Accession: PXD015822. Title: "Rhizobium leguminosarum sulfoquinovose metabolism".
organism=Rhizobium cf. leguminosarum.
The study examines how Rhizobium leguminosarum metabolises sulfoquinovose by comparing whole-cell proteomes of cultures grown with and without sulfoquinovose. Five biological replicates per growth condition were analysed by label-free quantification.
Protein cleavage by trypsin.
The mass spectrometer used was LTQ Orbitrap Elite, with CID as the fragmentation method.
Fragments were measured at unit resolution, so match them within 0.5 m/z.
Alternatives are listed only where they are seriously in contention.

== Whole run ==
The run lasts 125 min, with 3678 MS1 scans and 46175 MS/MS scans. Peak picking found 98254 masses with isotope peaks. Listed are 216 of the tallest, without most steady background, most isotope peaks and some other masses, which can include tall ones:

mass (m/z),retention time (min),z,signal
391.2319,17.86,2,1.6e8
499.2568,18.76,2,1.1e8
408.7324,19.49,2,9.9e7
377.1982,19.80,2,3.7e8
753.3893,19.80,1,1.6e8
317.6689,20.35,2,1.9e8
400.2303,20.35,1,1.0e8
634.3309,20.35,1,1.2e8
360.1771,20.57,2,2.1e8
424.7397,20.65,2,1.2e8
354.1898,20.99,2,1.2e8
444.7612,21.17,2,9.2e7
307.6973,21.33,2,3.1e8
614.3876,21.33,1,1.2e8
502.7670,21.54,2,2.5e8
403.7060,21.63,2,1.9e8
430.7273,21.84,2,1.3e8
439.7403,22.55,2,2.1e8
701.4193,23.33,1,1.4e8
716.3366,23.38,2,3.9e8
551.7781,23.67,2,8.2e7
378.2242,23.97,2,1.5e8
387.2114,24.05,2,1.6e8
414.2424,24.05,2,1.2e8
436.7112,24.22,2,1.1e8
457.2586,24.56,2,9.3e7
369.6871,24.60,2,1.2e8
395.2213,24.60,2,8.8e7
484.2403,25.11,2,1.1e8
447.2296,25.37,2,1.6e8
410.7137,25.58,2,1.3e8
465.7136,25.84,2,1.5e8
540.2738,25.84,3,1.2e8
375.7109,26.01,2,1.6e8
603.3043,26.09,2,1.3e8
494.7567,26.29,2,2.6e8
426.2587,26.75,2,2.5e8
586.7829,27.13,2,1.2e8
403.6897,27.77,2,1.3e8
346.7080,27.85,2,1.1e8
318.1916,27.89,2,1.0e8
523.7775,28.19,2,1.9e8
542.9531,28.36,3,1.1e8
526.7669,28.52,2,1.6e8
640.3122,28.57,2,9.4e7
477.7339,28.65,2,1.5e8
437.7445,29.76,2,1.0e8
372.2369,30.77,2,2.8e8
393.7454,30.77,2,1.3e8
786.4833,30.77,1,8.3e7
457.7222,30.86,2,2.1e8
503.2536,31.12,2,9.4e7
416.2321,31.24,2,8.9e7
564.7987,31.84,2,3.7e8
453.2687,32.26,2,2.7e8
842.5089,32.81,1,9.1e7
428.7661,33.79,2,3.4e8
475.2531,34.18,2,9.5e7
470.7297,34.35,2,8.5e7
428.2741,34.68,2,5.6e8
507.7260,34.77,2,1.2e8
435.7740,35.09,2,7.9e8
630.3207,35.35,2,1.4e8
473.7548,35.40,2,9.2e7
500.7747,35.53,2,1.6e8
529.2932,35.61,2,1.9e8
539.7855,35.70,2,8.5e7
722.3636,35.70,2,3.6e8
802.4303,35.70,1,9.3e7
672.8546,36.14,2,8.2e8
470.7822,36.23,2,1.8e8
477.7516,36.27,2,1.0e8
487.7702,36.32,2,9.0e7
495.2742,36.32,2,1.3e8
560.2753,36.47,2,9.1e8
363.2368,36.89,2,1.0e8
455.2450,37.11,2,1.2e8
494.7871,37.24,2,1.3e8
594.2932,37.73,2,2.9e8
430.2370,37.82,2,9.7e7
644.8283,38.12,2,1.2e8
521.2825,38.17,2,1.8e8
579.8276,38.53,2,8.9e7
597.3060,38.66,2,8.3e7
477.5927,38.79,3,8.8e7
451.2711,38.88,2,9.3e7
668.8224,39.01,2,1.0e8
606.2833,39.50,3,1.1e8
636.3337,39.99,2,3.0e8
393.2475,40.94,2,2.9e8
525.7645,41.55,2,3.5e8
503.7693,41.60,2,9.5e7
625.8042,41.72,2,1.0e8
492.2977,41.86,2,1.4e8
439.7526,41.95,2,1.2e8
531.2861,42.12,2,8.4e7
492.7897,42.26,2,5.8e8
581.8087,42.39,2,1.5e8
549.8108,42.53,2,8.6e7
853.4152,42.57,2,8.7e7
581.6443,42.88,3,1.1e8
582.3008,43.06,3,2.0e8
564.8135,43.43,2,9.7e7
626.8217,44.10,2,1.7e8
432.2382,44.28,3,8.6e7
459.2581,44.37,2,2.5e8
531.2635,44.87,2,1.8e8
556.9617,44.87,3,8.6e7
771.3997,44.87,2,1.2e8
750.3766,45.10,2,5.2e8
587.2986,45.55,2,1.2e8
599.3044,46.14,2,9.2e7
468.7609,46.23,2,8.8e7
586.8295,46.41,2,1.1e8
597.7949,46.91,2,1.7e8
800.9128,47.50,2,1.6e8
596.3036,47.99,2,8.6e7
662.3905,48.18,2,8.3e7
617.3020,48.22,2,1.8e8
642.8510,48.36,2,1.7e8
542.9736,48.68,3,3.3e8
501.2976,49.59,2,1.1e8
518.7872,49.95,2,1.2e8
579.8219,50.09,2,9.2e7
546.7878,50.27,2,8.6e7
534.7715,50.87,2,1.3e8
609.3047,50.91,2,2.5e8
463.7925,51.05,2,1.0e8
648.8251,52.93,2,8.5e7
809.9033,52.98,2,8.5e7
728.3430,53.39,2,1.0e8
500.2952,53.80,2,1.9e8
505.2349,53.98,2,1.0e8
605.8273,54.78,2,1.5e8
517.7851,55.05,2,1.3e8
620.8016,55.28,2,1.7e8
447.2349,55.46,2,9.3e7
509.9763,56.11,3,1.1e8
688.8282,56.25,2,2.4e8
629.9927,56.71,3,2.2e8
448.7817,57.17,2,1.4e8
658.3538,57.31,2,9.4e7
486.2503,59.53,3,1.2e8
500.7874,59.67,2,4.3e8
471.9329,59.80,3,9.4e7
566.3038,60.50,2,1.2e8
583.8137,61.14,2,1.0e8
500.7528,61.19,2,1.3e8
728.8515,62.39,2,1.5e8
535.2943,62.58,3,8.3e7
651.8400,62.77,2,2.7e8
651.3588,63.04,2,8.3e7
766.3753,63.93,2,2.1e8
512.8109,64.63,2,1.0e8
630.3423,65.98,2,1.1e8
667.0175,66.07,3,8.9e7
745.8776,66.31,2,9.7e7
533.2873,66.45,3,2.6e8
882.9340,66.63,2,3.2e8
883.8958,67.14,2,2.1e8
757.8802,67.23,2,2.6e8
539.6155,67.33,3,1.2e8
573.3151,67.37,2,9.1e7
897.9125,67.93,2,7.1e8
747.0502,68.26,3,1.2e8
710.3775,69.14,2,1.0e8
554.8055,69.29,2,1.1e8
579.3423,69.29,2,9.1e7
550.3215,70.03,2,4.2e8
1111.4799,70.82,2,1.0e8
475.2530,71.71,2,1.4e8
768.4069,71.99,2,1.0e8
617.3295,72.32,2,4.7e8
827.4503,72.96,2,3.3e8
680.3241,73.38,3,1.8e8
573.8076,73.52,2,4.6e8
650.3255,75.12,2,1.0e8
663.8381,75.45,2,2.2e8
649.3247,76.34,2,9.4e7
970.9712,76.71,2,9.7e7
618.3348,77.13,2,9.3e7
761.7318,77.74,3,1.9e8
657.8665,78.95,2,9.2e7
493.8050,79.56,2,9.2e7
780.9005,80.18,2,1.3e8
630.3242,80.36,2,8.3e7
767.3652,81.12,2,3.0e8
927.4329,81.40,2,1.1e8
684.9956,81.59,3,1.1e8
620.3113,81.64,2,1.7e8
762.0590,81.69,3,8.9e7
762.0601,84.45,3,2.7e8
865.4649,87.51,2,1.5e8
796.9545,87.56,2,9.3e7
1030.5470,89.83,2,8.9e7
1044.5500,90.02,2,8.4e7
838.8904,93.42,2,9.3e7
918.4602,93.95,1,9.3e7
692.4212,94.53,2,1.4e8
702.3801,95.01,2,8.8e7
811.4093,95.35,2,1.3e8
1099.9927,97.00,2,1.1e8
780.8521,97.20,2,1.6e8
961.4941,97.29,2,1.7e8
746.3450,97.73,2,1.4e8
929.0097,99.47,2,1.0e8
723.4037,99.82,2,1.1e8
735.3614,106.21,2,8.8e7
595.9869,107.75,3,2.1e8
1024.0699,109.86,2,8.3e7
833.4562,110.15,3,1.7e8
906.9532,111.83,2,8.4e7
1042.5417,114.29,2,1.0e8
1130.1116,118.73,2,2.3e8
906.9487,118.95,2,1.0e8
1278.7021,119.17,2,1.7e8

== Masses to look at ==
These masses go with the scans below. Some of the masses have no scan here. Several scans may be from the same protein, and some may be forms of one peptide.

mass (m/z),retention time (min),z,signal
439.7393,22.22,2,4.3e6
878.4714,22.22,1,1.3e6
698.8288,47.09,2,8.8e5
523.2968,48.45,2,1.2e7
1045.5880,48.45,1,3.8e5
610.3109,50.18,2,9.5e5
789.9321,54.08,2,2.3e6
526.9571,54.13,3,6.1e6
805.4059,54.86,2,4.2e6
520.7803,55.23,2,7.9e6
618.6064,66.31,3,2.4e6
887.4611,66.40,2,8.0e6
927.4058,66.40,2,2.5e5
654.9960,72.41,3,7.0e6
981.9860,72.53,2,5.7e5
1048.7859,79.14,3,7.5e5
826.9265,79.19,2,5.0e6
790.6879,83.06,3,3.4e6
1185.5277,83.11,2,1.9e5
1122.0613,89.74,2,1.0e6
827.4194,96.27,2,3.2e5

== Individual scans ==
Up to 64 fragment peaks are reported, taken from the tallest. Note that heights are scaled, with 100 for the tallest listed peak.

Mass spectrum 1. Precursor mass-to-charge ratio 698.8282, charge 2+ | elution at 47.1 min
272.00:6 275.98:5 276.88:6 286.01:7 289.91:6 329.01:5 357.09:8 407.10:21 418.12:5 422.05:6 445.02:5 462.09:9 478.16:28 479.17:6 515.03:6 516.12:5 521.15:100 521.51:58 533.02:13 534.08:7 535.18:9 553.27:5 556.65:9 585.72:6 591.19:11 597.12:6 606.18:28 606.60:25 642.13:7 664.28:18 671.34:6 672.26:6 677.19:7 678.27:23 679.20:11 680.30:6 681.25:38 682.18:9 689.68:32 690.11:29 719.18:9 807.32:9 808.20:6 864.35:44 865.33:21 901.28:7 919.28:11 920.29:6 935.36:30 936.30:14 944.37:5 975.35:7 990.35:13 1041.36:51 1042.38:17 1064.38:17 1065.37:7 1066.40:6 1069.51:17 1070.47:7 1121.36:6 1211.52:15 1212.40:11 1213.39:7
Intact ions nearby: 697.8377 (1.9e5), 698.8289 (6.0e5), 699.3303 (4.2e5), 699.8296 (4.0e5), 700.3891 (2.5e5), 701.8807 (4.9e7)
Putative IDs:
- GQFEAGESLAMTR, probability 99%
Protein: Polar amino acid ABC transporter permease (A4U53_03250, A0A179BMD4, Rhizobium leguminosarum)
Marked peaks: 864.35: y8; 689.68: prec-H2O 2+; 935.36: y9; 478.16: y4; 606.18: y11 2+; 678.27: y6; 865.33: y8 iso1; 407.10: y3; 1064.38: y10; 1211.52: y11; 936.30: y9 iso1; 990.35: b10; 533.02: b5 or y10 2+; 679.20: y6 iso1; 1212.40: y11 iso1; 591.19: y5; 919.28: b9; 719.18: b7; 807.32: y7; 462.09: b4; 901.28: b9-H2O; 1065.37: y10 iso1; 1121.36: b11; 920.29: b9 iso1; 479.17: y4 iso1; 445.02: b4-NH3; 275.98: y2

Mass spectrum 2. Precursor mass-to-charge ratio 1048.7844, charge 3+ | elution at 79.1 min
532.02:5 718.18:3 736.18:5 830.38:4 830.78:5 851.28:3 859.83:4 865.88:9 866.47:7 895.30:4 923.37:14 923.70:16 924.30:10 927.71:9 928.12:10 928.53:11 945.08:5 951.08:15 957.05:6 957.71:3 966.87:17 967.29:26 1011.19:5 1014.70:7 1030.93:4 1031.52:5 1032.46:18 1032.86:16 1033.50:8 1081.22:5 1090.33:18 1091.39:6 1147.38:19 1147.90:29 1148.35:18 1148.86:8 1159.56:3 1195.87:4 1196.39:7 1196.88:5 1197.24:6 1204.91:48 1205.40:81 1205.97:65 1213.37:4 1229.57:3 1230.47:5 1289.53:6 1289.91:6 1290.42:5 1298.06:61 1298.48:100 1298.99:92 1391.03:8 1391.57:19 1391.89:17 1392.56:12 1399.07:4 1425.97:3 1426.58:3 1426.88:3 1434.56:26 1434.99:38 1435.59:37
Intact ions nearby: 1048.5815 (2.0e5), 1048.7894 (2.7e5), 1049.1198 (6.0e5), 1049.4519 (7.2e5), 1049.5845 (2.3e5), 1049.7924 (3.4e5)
Putative IDs:
- LYSWWDDDMSGETDTLASNETTHNSIR, probability 90%
Protein: Porin (DLJ82_6875, A0A2Z4YWA6, Rhizobium leguminosarum)
Marked peaks: 1298.48: y23 2+; 1205.40: y22 2+; 1434.99: y25 2+; 1147.90: y21 2+; 967.29: y18 2+; 1391.57: y24 2+; 1032.46: y19 2+; 1090.33: y20 2+; 923.70: y17 2+; 928.12: y24 3+; 865.88: y23 3+; 830.38: y15 2+; 1229.57: y11

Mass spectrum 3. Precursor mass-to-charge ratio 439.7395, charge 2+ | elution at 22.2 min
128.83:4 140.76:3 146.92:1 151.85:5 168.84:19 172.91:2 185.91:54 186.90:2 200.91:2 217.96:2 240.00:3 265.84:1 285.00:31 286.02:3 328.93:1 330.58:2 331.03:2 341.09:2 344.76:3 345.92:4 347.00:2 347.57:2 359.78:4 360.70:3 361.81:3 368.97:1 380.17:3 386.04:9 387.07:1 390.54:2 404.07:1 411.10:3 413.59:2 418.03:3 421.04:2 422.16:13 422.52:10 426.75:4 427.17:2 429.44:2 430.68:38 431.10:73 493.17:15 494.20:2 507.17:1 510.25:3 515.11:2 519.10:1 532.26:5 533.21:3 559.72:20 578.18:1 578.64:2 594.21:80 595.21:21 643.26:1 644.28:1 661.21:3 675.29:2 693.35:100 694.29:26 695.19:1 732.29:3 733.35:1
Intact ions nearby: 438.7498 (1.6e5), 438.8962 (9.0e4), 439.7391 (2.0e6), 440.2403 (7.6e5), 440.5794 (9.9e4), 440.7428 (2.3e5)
Putative IDs:
- GQVTFQAK, probability 99%
Protein: Porin (DLJ82_6875, A0A2Z4YWA6, Rhizobium leguminosarum)
Marked peaks: 693.35: y6; 594.21: y5; 431.10: prec-H2O 2+; 185.91: b2; 285.00: b3; 694.29: y6 iso1; 595.21: y5 iso1; 168.84: b2-NH3; 493.17: y4; 386.04: b4; 661.21: b6; 732.29: b7; 411.10: y7 2+; 217.96: y2; 494.20: y4 iso1; 387.07: b4 iso1; 733.35: b7 iso1

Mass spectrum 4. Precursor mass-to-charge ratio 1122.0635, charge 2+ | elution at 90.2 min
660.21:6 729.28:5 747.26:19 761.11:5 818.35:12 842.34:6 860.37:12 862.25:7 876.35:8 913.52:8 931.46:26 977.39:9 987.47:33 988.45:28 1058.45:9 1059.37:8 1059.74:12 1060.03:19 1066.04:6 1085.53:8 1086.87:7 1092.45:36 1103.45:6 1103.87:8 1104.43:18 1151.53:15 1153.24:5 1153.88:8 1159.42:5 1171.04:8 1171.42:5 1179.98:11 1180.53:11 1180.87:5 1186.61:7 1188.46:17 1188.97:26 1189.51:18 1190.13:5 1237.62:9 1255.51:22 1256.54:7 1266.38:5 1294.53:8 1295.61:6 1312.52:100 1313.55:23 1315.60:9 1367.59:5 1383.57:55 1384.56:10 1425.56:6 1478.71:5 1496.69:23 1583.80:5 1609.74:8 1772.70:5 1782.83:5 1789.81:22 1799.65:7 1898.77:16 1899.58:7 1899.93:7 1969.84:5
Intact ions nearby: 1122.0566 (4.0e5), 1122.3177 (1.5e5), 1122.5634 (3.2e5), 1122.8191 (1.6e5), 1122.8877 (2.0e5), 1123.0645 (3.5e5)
Putative IDs:
- AGAISAYLLAGYDTDTSEVAVR, probability 99%
Protein: Porin (DLJ82_6875, A0A2Z4YWA6, Rhizobium leguminosarum)
Marked peaks: 1312.52: y12; 1383.57: y13; 1092.45: y10; 931.46: b10; 1496.69: y14; 1313.55: y12 iso1; 1255.51: y11; 747.26: b8; 1898.77: b19; 1151.53: b12; 860.37: b9; 1384.56: y13 iso1; 1058.45: y20 2+; 977.39: y9; 1294.53: y12-H2O; 913.52: b10-H2O or y17-H2O 2+; 876.35: y8; 1609.74: y15; 1899.58: b19 iso1; 1799.65: b18; 1256.54: y11 iso1; 1295.61: y12-H2O iso1; 660.21: y6; 842.34: b9-H2O; 1367.59: b14; 1583.80: b16; 1478.71: y14-H2O; 729.28: b8-H2O; 1969.84: b20; 1772.70: y16

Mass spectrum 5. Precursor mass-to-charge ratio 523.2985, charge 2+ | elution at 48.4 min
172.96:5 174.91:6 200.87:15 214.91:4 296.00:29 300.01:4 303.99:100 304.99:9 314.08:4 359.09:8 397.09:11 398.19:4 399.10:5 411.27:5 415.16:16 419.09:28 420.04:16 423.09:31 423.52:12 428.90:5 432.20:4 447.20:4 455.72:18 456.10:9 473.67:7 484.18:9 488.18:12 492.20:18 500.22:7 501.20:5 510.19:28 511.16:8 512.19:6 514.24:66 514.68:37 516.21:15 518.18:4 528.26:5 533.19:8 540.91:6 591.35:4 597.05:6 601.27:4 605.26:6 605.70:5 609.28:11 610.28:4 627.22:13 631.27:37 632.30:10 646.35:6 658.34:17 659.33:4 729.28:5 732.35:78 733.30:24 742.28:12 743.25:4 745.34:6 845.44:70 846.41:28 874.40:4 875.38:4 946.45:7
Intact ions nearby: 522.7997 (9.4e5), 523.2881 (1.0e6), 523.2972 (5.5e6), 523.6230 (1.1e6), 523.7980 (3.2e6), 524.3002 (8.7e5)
Putative IDs:
- VTITLVDER, probability 99%
Protein: 6-phosphogluconolactonase (pgl, A0A179BHN7, Rhizobium leguminosarum)
Marked peaks: 303.99: y2; 732.35: y6; 845.44: y7; 514.24: prec-H2O 2+; 631.27: y5; 423.09: y7 2+; 296.00: b3-H2O; 846.41: y7 iso1; 419.09: y3; 510.19: b5-H2O; 733.30: y6 iso1; 415.16: b4; 200.87: b2; 627.22: b6; 742.28: b7; 397.09: b4-H2O; 609.28: b6-H2O; 632.30: y5 iso1; 511.16: b5-H2O iso1; 473.67: y8 2+; 946.45: y8; 174.91: y1; 172.96: a2; 528.26: b5; 610.28: b6-H2O iso1; 314.08: b3; 398.19: b4-H2O iso1; 518.18: y4; 743.25: b7 iso1

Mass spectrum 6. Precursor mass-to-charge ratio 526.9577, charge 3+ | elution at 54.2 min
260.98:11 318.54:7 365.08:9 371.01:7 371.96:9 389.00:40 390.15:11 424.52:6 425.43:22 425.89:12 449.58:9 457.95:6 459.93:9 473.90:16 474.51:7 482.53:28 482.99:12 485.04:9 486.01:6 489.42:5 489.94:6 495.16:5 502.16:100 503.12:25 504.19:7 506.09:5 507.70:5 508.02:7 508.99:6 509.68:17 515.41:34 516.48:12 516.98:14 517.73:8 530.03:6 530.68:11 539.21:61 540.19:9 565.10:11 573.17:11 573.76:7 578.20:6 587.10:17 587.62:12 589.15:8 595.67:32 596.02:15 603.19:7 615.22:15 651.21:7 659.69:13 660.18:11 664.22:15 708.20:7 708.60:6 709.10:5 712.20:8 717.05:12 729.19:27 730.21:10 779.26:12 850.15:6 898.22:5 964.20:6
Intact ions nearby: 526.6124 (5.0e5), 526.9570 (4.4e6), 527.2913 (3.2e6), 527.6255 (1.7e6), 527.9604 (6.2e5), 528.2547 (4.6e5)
Putative IDs:
- SNHLLVDANLLQNK, probability 99%
Protein: 6-phosphogluconolactonase (pgl, A0A179BHN7, Rhizobium leguminosarum)
Marked peaks: 502.16: y4; 539.21: b10 2+; 389.00: y3; 595.67: b11 2+; 482.53: b9 2+; 729.19: y6; 503.12: y4 iso1; 615.22: y5; 664.22: b6; 659.69: b12 2+; 425.89: b8 2+; 779.26: b7; 717.05: b13 2+; 260.98: y2; 565.10: b5; 730.21: y6 iso1; 365.08: y6 2+; 459.93: y12 3+; 507.70: y9 2+

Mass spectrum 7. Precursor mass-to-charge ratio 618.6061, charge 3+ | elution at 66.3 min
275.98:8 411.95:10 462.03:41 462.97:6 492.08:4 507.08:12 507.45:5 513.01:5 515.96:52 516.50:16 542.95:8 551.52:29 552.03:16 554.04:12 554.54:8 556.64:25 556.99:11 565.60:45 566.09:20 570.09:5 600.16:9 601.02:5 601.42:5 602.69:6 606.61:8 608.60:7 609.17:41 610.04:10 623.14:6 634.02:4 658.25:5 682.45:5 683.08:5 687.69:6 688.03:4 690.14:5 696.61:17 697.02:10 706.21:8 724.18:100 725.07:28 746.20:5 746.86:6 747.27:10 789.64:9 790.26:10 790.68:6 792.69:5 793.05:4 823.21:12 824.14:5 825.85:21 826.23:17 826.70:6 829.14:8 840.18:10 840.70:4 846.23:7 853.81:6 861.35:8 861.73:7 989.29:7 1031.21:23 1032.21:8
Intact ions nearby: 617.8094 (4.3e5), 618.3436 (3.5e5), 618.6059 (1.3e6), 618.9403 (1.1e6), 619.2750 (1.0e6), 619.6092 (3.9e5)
Putative IDs:
- FGDHISGDSDVDFWTR, probability 99%
Protein: Porin (DLJ82_6875, A0A2Z4YWA6, Rhizobium leguminosarum)
Marked peaks: 724.18: y5; 515.96: b10 2+; 565.60: b11 2+; 609.17: y4; 462.03: y3; 725.07: y5 iso1; 556.64: b11-H2O 2+; 1031.21: b10; 696.61: b13 2+; 552.03: b5-H2O; 823.21: y6; 507.08: b10-H2O 2+; 411.95: y6 2+; 610.04: y4 iso1; 790.26: b14 2+; 840.18: b15 2+; 275.98: y2; 1032.21: b10 iso1; 706.21: y5-H2O; 829.14: b8; 462.97: y3 iso1; 853.81: y15 2+; 623.14: b12 2+; 513.01: y8 2+; 824.14: y6 iso1; 570.09: b5

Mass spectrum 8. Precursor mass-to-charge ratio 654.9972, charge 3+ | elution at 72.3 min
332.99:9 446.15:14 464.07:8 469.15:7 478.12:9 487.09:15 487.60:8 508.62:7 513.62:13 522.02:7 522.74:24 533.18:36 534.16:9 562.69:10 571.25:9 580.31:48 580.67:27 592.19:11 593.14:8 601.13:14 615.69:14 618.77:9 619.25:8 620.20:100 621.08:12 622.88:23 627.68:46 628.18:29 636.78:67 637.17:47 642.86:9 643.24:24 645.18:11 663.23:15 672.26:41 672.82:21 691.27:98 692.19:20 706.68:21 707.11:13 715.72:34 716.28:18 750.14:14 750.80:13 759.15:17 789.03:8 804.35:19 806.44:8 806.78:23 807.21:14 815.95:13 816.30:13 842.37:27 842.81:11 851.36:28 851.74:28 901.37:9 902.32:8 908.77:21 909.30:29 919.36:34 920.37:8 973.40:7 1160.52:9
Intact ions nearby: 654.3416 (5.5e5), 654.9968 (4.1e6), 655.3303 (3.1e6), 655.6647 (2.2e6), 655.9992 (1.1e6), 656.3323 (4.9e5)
Putative IDs:
- ASTLHSFASAADLASSLADK, probability 99%
Protein: a variant or close relative of 6-phosphogluconolactonase (pgl, A0A179BHN7, Rhizobium leguminosarum)
Marked peaks: 620.20: y6; 691.27: y7; 636.78: b13 2+; 580.31: b12 2+; 627.68: b13-H2O 2+; 672.26: b14 2+; 533.18: y5; 919.36: y9; 715.72: b15 2+; 909.30: b19 2+; 851.36: b18 2+; 842.37: b18-H2O 2+; 806.78: b17-H2O 2+; 692.19: y7 iso1; 804.35: y8; 663.23: b14-H2O 2+; 446.15: y4; 815.95: b17 2+; 513.62: b11-H2O 2+; 621.08: y6 iso1; 478.12: b10-H2O 2+; 534.16: y5 iso1; 571.25: b12-H2O 2+; 901.37: y9-H2O; 332.99: y3; 920.37: y9 iso1; 973.40: b10

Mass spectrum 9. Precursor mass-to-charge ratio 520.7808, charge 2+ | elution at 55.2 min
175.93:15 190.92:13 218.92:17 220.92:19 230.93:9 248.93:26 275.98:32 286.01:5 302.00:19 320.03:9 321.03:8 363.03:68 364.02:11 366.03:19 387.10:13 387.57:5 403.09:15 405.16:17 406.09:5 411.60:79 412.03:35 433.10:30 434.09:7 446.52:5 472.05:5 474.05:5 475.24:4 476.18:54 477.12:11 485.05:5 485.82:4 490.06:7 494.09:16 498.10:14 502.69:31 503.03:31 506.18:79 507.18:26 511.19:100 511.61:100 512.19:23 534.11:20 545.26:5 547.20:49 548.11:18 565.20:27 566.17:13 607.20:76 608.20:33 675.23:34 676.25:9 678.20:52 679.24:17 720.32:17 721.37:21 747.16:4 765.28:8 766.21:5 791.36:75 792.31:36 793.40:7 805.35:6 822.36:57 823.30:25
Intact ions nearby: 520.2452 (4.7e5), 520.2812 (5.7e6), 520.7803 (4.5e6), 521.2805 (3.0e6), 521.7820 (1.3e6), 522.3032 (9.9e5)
Putative IDs:
- AFFQALSTR, probability 99%
Protein: 6-phosphogluconolactonase (pgl, A0A179BHN7, Rhizobium leguminosarum)
Marked peaks: 511.61: prec-H2O 2+; 411.60: y7 2+; 363.03: y3; 822.36: y7; 476.18: y4; 678.20: b6; 547.20: y5; 675.23: y6; 275.98: y2; 565.20: b5; 823.30: y7 iso1; 366.03: b3; 679.24: b6 iso1; 218.92: b2; 494.09: b4; 190.92: a2; 566.17: b5 iso1; 364.02: y3 iso1; 676.25: y6 iso1; 765.28: b7; 805.35: y7-NH3; 485.05: y8 2+; 766.21: b7 iso1; 747.16: b7-H2O

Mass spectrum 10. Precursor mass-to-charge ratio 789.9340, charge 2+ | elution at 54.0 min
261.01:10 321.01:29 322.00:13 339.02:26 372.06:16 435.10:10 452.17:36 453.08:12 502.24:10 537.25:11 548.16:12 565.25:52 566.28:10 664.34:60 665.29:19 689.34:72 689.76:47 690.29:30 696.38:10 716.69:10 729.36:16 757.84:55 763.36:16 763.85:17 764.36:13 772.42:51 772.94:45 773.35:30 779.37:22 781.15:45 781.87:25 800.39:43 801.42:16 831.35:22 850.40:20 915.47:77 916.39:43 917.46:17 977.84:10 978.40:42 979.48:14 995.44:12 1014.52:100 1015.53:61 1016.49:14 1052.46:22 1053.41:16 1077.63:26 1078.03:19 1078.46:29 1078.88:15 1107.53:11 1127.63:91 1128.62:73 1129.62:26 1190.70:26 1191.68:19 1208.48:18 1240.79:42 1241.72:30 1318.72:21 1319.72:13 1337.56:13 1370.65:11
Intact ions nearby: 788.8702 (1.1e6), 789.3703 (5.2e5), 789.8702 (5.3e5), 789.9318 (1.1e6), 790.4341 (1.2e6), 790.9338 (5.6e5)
Same neutral mass as scan 6, in a different charge state and at about the same time. Recurring here: that scan's b5, b6, b7, y2, y4 and y6.
Putative IDs:
- SNHLLVDANLLQNK, probability 99%
Protein: 6-phosphogluconolactonase (pgl, A0A179BHN7, Rhizobium leguminosarum)
Marked peaks: 1014.52: y9; 1127.63: y10; 915.47: y8; 1128.62: y10 iso1; 689.34: y12 2+; 1015.53: y9 iso1; 664.34: b6; 565.25: b5; 781.15: prec-H2O 2+; 916.39: y8 iso1; 800.39: y7; 1240.79: y11; 452.17: b4; 1241.72: y11 iso1; 321.01: b3-H2O; 339.02: b3; 1190.70: b11; 1077.63: b10; 779.37: b7; 1318.72: b12; 850.40: b8; 1191.68: b11 iso1; 665.29: b6 iso1; 729.36: y6; 372.06: y3-NH3; 801.42: y7 iso1; 1319.72: b12 iso1; 548.16: b5-NH3; 453.08: b4 iso1; 537.25: a5; 566.28: b5 iso1; 502.24: y4; 261.01: y2; 435.10: b4-NH3

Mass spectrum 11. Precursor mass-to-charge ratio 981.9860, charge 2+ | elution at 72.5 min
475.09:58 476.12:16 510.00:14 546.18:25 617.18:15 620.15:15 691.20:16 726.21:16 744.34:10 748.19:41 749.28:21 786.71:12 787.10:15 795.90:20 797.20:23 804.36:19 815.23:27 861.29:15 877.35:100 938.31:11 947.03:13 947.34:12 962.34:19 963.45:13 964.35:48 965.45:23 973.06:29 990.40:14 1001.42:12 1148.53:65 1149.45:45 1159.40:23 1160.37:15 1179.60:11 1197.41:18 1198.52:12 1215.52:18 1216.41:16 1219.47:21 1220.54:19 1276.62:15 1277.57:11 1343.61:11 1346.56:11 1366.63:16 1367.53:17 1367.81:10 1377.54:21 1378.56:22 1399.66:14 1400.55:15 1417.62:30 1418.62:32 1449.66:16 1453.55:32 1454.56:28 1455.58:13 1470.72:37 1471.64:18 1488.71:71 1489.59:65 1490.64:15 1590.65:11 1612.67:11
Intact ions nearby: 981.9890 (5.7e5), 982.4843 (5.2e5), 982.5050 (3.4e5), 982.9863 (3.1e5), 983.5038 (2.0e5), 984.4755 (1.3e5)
Same neutral mass as scan 8, at another charge and at about the same time. Recurring here: that scan's y6, y7 and y8.
Putative IDs:
- ASTLHSFASAADLASSLADK, probability 90%
Protein: a variant or close relative of 6-phosphogluconolactonase (pgl, A0A179BHN7, Rhizobium leguminosarum)
Marked peaks: 1148.53: y12; 1149.45: y12 iso1; 1453.55: y15; 973.06: prec-H2O 2+; 1454.56: y15 iso1; 815.23: b8; 797.20: b8-H2O; 1159.40: b12; 1219.47: y13; 795.90: y16 2+; 1220.54: y13 iso1; 804.36: y8; 691.20: y7; 1366.63: y14; 726.21: b7-H2O; 1160.37: b12 iso1; 620.15: y6; 510.00: b5; 990.40: y10; 1343.61: b14; 1612.67: b17-H2O; 1590.65: y16; 744.34: b7

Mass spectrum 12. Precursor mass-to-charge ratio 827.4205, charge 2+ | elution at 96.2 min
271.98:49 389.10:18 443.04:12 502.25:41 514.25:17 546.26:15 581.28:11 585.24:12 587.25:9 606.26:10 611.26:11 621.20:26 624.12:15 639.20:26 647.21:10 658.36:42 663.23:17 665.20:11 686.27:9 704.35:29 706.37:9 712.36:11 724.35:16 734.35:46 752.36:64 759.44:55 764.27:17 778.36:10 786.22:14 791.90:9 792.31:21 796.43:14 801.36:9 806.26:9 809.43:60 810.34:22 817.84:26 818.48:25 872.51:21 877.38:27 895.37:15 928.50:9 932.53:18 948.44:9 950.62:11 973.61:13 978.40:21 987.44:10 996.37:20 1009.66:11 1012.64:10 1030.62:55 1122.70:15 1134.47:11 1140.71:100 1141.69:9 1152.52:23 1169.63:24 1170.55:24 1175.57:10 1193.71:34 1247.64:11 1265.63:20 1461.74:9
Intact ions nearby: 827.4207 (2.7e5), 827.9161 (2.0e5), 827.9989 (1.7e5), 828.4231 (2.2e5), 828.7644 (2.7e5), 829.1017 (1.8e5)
Putative IDs:
- N[+0.9840]DTEYGTLTGVITLR, probability 99%
Protein: Porin (DLJ82_6875, A0A2Z4YWA6, Rhizobium leguminosarum)
Marked peaks: 1030.62: y10; 759.44: y7; 658.36: y6; 502.25: y4; 1193.71: y11; 877.38: b8-H2O; 818.48: prec-H2O 2+; 1152.52: b11; 872.51: y8; 978.40: b9-H2O; 1265.63: b12; 996.37: b9; 389.10: y3; 663.23: b6-H2O; 764.27: b7-H2O; 895.37: b8; 624.12: b5; 973.61: y9; 443.04: b4-H2O; 1134.47: b11-H2O; 712.36: y13 2+; 1247.64: b12-H2O; 606.26: b5-H2O; 1461.74: b14-H2O

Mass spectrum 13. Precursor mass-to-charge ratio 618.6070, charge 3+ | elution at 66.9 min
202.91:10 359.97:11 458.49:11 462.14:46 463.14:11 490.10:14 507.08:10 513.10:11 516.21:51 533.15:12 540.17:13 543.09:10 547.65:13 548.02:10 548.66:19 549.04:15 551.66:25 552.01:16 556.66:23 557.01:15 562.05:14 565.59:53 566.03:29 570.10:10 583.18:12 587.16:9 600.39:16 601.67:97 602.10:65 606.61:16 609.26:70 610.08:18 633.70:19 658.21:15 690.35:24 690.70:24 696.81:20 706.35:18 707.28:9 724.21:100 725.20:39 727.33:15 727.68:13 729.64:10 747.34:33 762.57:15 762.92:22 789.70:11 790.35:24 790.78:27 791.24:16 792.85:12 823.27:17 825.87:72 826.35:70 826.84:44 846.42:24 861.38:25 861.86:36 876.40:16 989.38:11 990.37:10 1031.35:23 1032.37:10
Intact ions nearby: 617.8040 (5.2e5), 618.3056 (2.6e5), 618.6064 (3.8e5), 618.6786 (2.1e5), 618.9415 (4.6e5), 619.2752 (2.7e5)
Same precursor as scan 7. Recurring here: scan 7's b10 2+, b11 2+, b13 2+, y3, y4, y5, y6 and y8 2+.
Putative IDs:
- FGDHISGDSDVDFWTR, probability 99%
Protein: Porin (DLJ82_6875, A0A2Z4YWA6, Rhizobium leguminosarum)
Marked peaks: 724.21: y5; 609.26: y4; 565.59: b11 2+; 516.21: b10 2+; 462.14: y3; 725.20: y5 iso1; 1031.35: b10; 696.81: b13 2+; 610.08: y4 iso1; 706.35: y5-H2O; 823.27: y6; 458.49: b9 2+; 463.14: y3 iso1; 789.70: b14 2+; 513.10: y8 2+; 1032.37: b10 iso1; 570.10: b5; 707.28: y5-H2O iso1

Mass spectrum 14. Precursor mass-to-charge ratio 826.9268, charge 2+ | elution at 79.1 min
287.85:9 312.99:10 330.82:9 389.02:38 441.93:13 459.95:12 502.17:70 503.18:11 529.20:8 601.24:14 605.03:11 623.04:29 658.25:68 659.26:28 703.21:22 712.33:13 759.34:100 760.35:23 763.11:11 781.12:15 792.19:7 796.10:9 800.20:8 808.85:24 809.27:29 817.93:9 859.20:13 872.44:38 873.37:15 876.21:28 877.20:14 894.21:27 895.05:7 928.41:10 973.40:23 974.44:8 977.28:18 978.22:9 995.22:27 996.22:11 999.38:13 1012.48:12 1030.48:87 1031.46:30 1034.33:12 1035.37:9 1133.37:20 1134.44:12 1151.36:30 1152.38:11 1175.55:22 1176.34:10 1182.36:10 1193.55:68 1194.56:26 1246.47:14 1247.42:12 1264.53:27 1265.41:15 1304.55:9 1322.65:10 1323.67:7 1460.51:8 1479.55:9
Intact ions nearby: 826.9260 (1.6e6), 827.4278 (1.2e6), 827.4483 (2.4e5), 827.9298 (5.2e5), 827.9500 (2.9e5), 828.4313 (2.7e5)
Relative to scan 12, the neutral mass is about 0.99 Da lighter. The peaks in common include scan 12's y4, y6, y7, y8, y9, y10, y11 and y13 2+.
Putative IDs:
- NDTEYGTLTGVITLR, probability 99%
Protein: Porin (DLJ82_6875, A0A2Z4YWA6, Rhizobium leguminosarum)
Marked peaks: 759.34: y7; 1030.48: y10; 502.17: y4; 658.25: y6; 1193.55: y11; 389.02: y3; 872.44: y8; 1151.36: b11; 1031.46: y10 iso1; 623.04: b5; 659.26: y6 iso1; 876.21: b8-H2O; 1264.53: b12; 894.21: b8; 995.22: b9; 1194.56: y11 iso1; 760.35: y7 iso1; 973.40: y9; 1175.55: y11-H2O; 1133.37: b11-H2O; 977.28: b9-H2O; 1265.41: b12 iso1; 781.12: b7; 873.37: y8 iso1; 1246.47: b12-H2O; 601.24: y5; 441.93: b4-H2O; 712.33: y13 2+; 1012.48: y10-H2O; 1034.33: b10-H2O; 1134.44: b11-H2O iso1; 459.95: b4; 763.11: b7-H2O; 996.22: b9 iso1; 605.03: b5-H2O; 503.18: y4 iso1; 1152.38: b11 iso1; 312.99: b3-H2O; 1322.65: y12; 1035.37: b10-H2O iso1; 1304.55: y12-H2O; 817.93: prec-H2O 2+; 330.82: b3; 1460.51: b14-H2O; 974.44: y9 iso1; 1323.67: y12 iso1; 895.05: b8 iso1

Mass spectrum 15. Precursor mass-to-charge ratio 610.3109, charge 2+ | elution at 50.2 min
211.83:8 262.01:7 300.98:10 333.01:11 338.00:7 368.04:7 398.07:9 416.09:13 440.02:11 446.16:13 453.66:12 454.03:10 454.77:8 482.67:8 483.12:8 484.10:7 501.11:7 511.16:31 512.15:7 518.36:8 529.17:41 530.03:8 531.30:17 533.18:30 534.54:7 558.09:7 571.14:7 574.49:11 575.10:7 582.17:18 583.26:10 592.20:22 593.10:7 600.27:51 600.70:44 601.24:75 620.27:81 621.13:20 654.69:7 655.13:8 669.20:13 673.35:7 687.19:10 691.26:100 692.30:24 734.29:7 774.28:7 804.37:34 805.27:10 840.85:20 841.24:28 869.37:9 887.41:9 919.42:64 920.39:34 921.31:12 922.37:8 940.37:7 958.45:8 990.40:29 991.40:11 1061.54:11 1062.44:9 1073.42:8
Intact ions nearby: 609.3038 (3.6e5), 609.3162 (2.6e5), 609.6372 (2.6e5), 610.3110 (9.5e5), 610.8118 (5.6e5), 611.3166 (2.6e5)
Relative to scan 11, the neutral mass is about 743.35 Da lighter. The peaks in common include scan 11's y6, y7, y8 and y10. Moved by the same mass: that scan's b12 to 416.09 (b5 here), b14 to 600.27 (b7 here).
Putative IDs:
- ASAADLASSLADK, probability 99%
Protein: a variant or close relative of 6-phosphogluconolactonase (pgl, A0A179BHN7, Rhizobium leguminosarum)
Marked peaks: 691.26: y7; 620.27: y6; 601.24: prec-H2O 2+; 919.42: y9; 600.27: b7; 529.17: b6; 804.37: y8; 920.39: y9 iso1; 511.16: b6-H2O; 533.18: y5; 990.40: y10; 692.30: y7 iso1; 621.13: y6 iso1; 582.17: b7-H2O; 531.30: y11 2+; 416.09: b5; 446.16: y4; 669.20: b8-H2O; 991.40: y10 iso1; 1061.54: y11; 333.01: y3; 805.27: y8 iso1; 300.98: b4; 687.19: b8; 887.41: b10; 398.07: b5-H2O; 869.37: b10-H2O; 1062.44: y11 iso1; 530.03: b6 iso1; 958.45: b11; 1073.42: b12; 262.01: y2; 501.11: a6; 673.35: y7-H2O; 940.37: b11-H2O; 512.15: b6-H2O iso1; 774.28: b9

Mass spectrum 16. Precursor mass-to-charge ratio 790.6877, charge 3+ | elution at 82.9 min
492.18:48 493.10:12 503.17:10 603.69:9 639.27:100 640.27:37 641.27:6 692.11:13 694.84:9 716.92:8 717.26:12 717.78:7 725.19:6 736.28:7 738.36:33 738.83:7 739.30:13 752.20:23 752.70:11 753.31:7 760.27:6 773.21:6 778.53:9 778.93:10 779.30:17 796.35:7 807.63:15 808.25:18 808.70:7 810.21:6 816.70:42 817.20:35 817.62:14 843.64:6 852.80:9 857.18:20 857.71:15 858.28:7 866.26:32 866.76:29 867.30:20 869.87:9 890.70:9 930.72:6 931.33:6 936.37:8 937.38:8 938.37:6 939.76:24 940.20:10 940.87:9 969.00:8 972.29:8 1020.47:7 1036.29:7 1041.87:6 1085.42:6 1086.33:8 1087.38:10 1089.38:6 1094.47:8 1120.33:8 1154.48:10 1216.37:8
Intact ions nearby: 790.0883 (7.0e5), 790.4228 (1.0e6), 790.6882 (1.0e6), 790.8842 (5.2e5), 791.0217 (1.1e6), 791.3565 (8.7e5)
Putative IDs:
- LSVQYHDEDEGDDEVFGFLR, probability 99%
Protein: Porin (DLJ82_6875, A0A2Z4YWA6, Rhizobium leguminosarum)
Marked peaks: 639.27: y5; 492.18: y4; 816.70: b14 2+; 640.27: y5 iso1; 738.36: y6; 866.26: b15 2+; 939.76: b16 2+; 752.20: b13 2+; 493.10: y4 iso1; 1087.38: b9; 1154.48: y10; 694.84: b12 2+; 1216.37: b10; 1041.87: b18 2+; 1085.42: y18 2+; 1089.38: b19-H2O 2+

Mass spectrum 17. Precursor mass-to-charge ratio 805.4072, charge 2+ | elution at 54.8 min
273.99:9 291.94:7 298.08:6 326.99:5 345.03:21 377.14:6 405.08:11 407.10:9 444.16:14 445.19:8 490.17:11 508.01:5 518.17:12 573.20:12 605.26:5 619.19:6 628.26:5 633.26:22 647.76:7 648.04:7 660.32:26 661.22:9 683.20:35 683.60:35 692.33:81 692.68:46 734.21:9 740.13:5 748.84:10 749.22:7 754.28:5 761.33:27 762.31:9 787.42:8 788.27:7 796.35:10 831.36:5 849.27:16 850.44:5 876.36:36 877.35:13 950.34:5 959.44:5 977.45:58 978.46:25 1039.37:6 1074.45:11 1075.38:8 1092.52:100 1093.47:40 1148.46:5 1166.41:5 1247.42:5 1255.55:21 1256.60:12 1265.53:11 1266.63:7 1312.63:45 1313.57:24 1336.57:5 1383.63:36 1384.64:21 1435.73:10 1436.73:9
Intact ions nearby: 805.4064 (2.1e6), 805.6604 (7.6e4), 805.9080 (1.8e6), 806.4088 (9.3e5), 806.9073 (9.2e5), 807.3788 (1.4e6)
Against scan 4, the neutral mass is about 633.31 Da lighter. Recurring here: that scan's y6, y8, y9, y10, y11, y12 and y13. Shifted by that mass: that scan's b10 to 298.08 (b3 here), b12 to 518.17 (b5 here), b14 to 734.21 (b7 here), b16 to 950.34 (b9 here), b18 to 1166.41 (b11 here).
Putative IDs:
- LLAGYDTDTSEVAVR, probability 99%
Protein: Porin (DLJ82_6875, A0A2Z4YWA6, Rhizobium leguminosarum)
Marked peaks: 1092.52: y10; 692.33: y13 2+; 977.45: y9; 1312.63: y12; 1093.47: y10 iso1; 1383.63: y13; 876.36: y8; 761.33: y7; 660.32: y6; 978.46: y9 iso1; 1313.57: y12 iso1; 633.26: b6; 1255.55: y11; 345.03: y3; 1384.64: y13 iso1; 849.27: b8; 444.16: y4; 877.35: y8 iso1; 573.20: y5; 518.17: b5; 1256.60: y11 iso1; 1074.45: y10-H2O; 490.17: a5; 1265.53: b12; 748.84: y14 2+; 1435.73: b14; 796.35: prec-H2O 2+; 661.22: y6 iso1; 734.21: b7; 762.31: y7 iso1; 1436.73: b14 iso1; 273.99: y2; 1075.38: y10-H2O iso1; 1266.63: b12 iso1; 647.76: y12-H2O 2+; 298.08: b3; 619.19: y11-H2O 2+; 950.34: b9; 1148.46: b11-H2O; 850.44: b8 iso1; 1247.42: b12-H2O; 1166.41: b11; 605.26: a6; 831.36: b8-H2O; 959.44: y9-H2O; 1336.57: b13; 628.26: y11 2+

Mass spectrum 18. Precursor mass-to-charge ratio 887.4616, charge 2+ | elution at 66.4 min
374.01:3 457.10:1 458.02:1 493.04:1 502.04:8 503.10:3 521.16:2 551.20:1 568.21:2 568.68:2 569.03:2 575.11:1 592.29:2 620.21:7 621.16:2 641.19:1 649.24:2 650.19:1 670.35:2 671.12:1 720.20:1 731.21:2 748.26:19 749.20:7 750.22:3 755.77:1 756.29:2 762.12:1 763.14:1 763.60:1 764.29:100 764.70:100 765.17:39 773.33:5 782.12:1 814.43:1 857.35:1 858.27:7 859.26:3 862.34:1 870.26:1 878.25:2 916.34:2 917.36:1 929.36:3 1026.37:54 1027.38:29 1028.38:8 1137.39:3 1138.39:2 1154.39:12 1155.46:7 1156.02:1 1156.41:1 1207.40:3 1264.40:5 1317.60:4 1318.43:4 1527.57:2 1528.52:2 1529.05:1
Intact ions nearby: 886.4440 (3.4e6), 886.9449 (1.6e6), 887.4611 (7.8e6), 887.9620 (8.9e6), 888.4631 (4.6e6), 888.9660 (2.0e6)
Putative IDs:
- FVPLYQPAPSVEEAAR, probability 99%
Protein: 6-phosphogluconolactonase (pgl, A0A179BHN7, Rhizobium leguminosarum)
Marked peaks: 764.29: y14 2+; 1026.37: y10; 1027.38: y10 iso1; 748.26: b6; 1154.39: y11; 858.27: y8; 620.21: b5; 1155.46: y11 iso1; 749.20: b6 iso1; 1317.60: y12; 859.26: y8 iso1; 929.36: y9; 1137.39: y11-NH3; 621.16: b5 iso1; 1138.39: y11-NH3 iso1; 916.34: b8; 575.11: y5

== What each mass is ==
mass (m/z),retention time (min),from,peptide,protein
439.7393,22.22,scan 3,GQVTFQAK,Porin (A0A2Z4YWA6)
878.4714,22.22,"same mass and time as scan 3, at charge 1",GQVTFQAK,Porin (A0A2Z4YWA6)
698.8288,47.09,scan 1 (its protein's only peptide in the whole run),GQFEAGESLAMTR,Polar amino acid ABC transporter permease (A0A179BMD4) (rests on one peptide)
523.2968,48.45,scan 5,VTITLVDER,pgl
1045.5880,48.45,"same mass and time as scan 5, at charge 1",VTITLVDER,pgl
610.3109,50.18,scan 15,ASAADLASSLADK,a variant or close relative of pgl
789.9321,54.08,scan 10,SNHLLVDANLLQNK,pgl
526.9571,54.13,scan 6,SNHLLVDANLLQNK,pgl
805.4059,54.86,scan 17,LLAGYDTDTSEVAVR,Porin (A0A2Z4YWA6)
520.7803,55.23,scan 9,AFFQALSTR,pgl
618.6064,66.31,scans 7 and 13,FGDHISGDSDVDFWTR,Porin (A0A2Z4YWA6)
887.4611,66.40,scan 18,FVPLYQPAPSVEEAAR,pgl
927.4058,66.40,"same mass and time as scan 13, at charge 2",FGDHISGDSDVDFWTR,Porin (A0A2Z4YWA6)
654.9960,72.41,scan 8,ASTLHSFASAADLASSLADK,a variant or close relative of pgl
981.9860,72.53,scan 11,ASTLHSFASAADLASSLADK,a variant or close relative of pgl
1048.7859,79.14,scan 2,LYSWWDDDMSGETDTLASNETTHNSIR,Porin (A0A2Z4YWA6)
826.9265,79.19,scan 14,NDTEYGTLTGVITLR,Porin (A0A2Z4YWA6)
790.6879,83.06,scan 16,LSVQYHDEDEGDDEVFGFLR,Porin (A0A2Z4YWA6)
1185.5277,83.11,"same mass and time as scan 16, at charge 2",LSVQYHDEDEGDDEVFGFLR,Porin (A0A2Z4YWA6)
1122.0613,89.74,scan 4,AGAISAYLLAGYDTDTSEVAVR,Porin (A0A2Z4YWA6)
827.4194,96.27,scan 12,N[+0.9840]DTEYGTLTGVITLR,Porin (A0A2Z4YWA6)

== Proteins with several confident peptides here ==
- Scans 2, 3, 4, 7, 12, 13, 14, 16 and 17: 7 peptides of Porin (DLJ82_6875, A0A2Z4YWA6, Rhizobium leguminosarum). These scans cover residues 100-138, 166-192, 234-255 and 345-364 of its 369 residues.
- Scans 5, 6, 8, 9, 10, 11, 15 and 18: 6 peptides of 6-phosphogluconolactonase (pgl, A0A179BHN7, Rhizobium leguminosarum) or of its close relatives.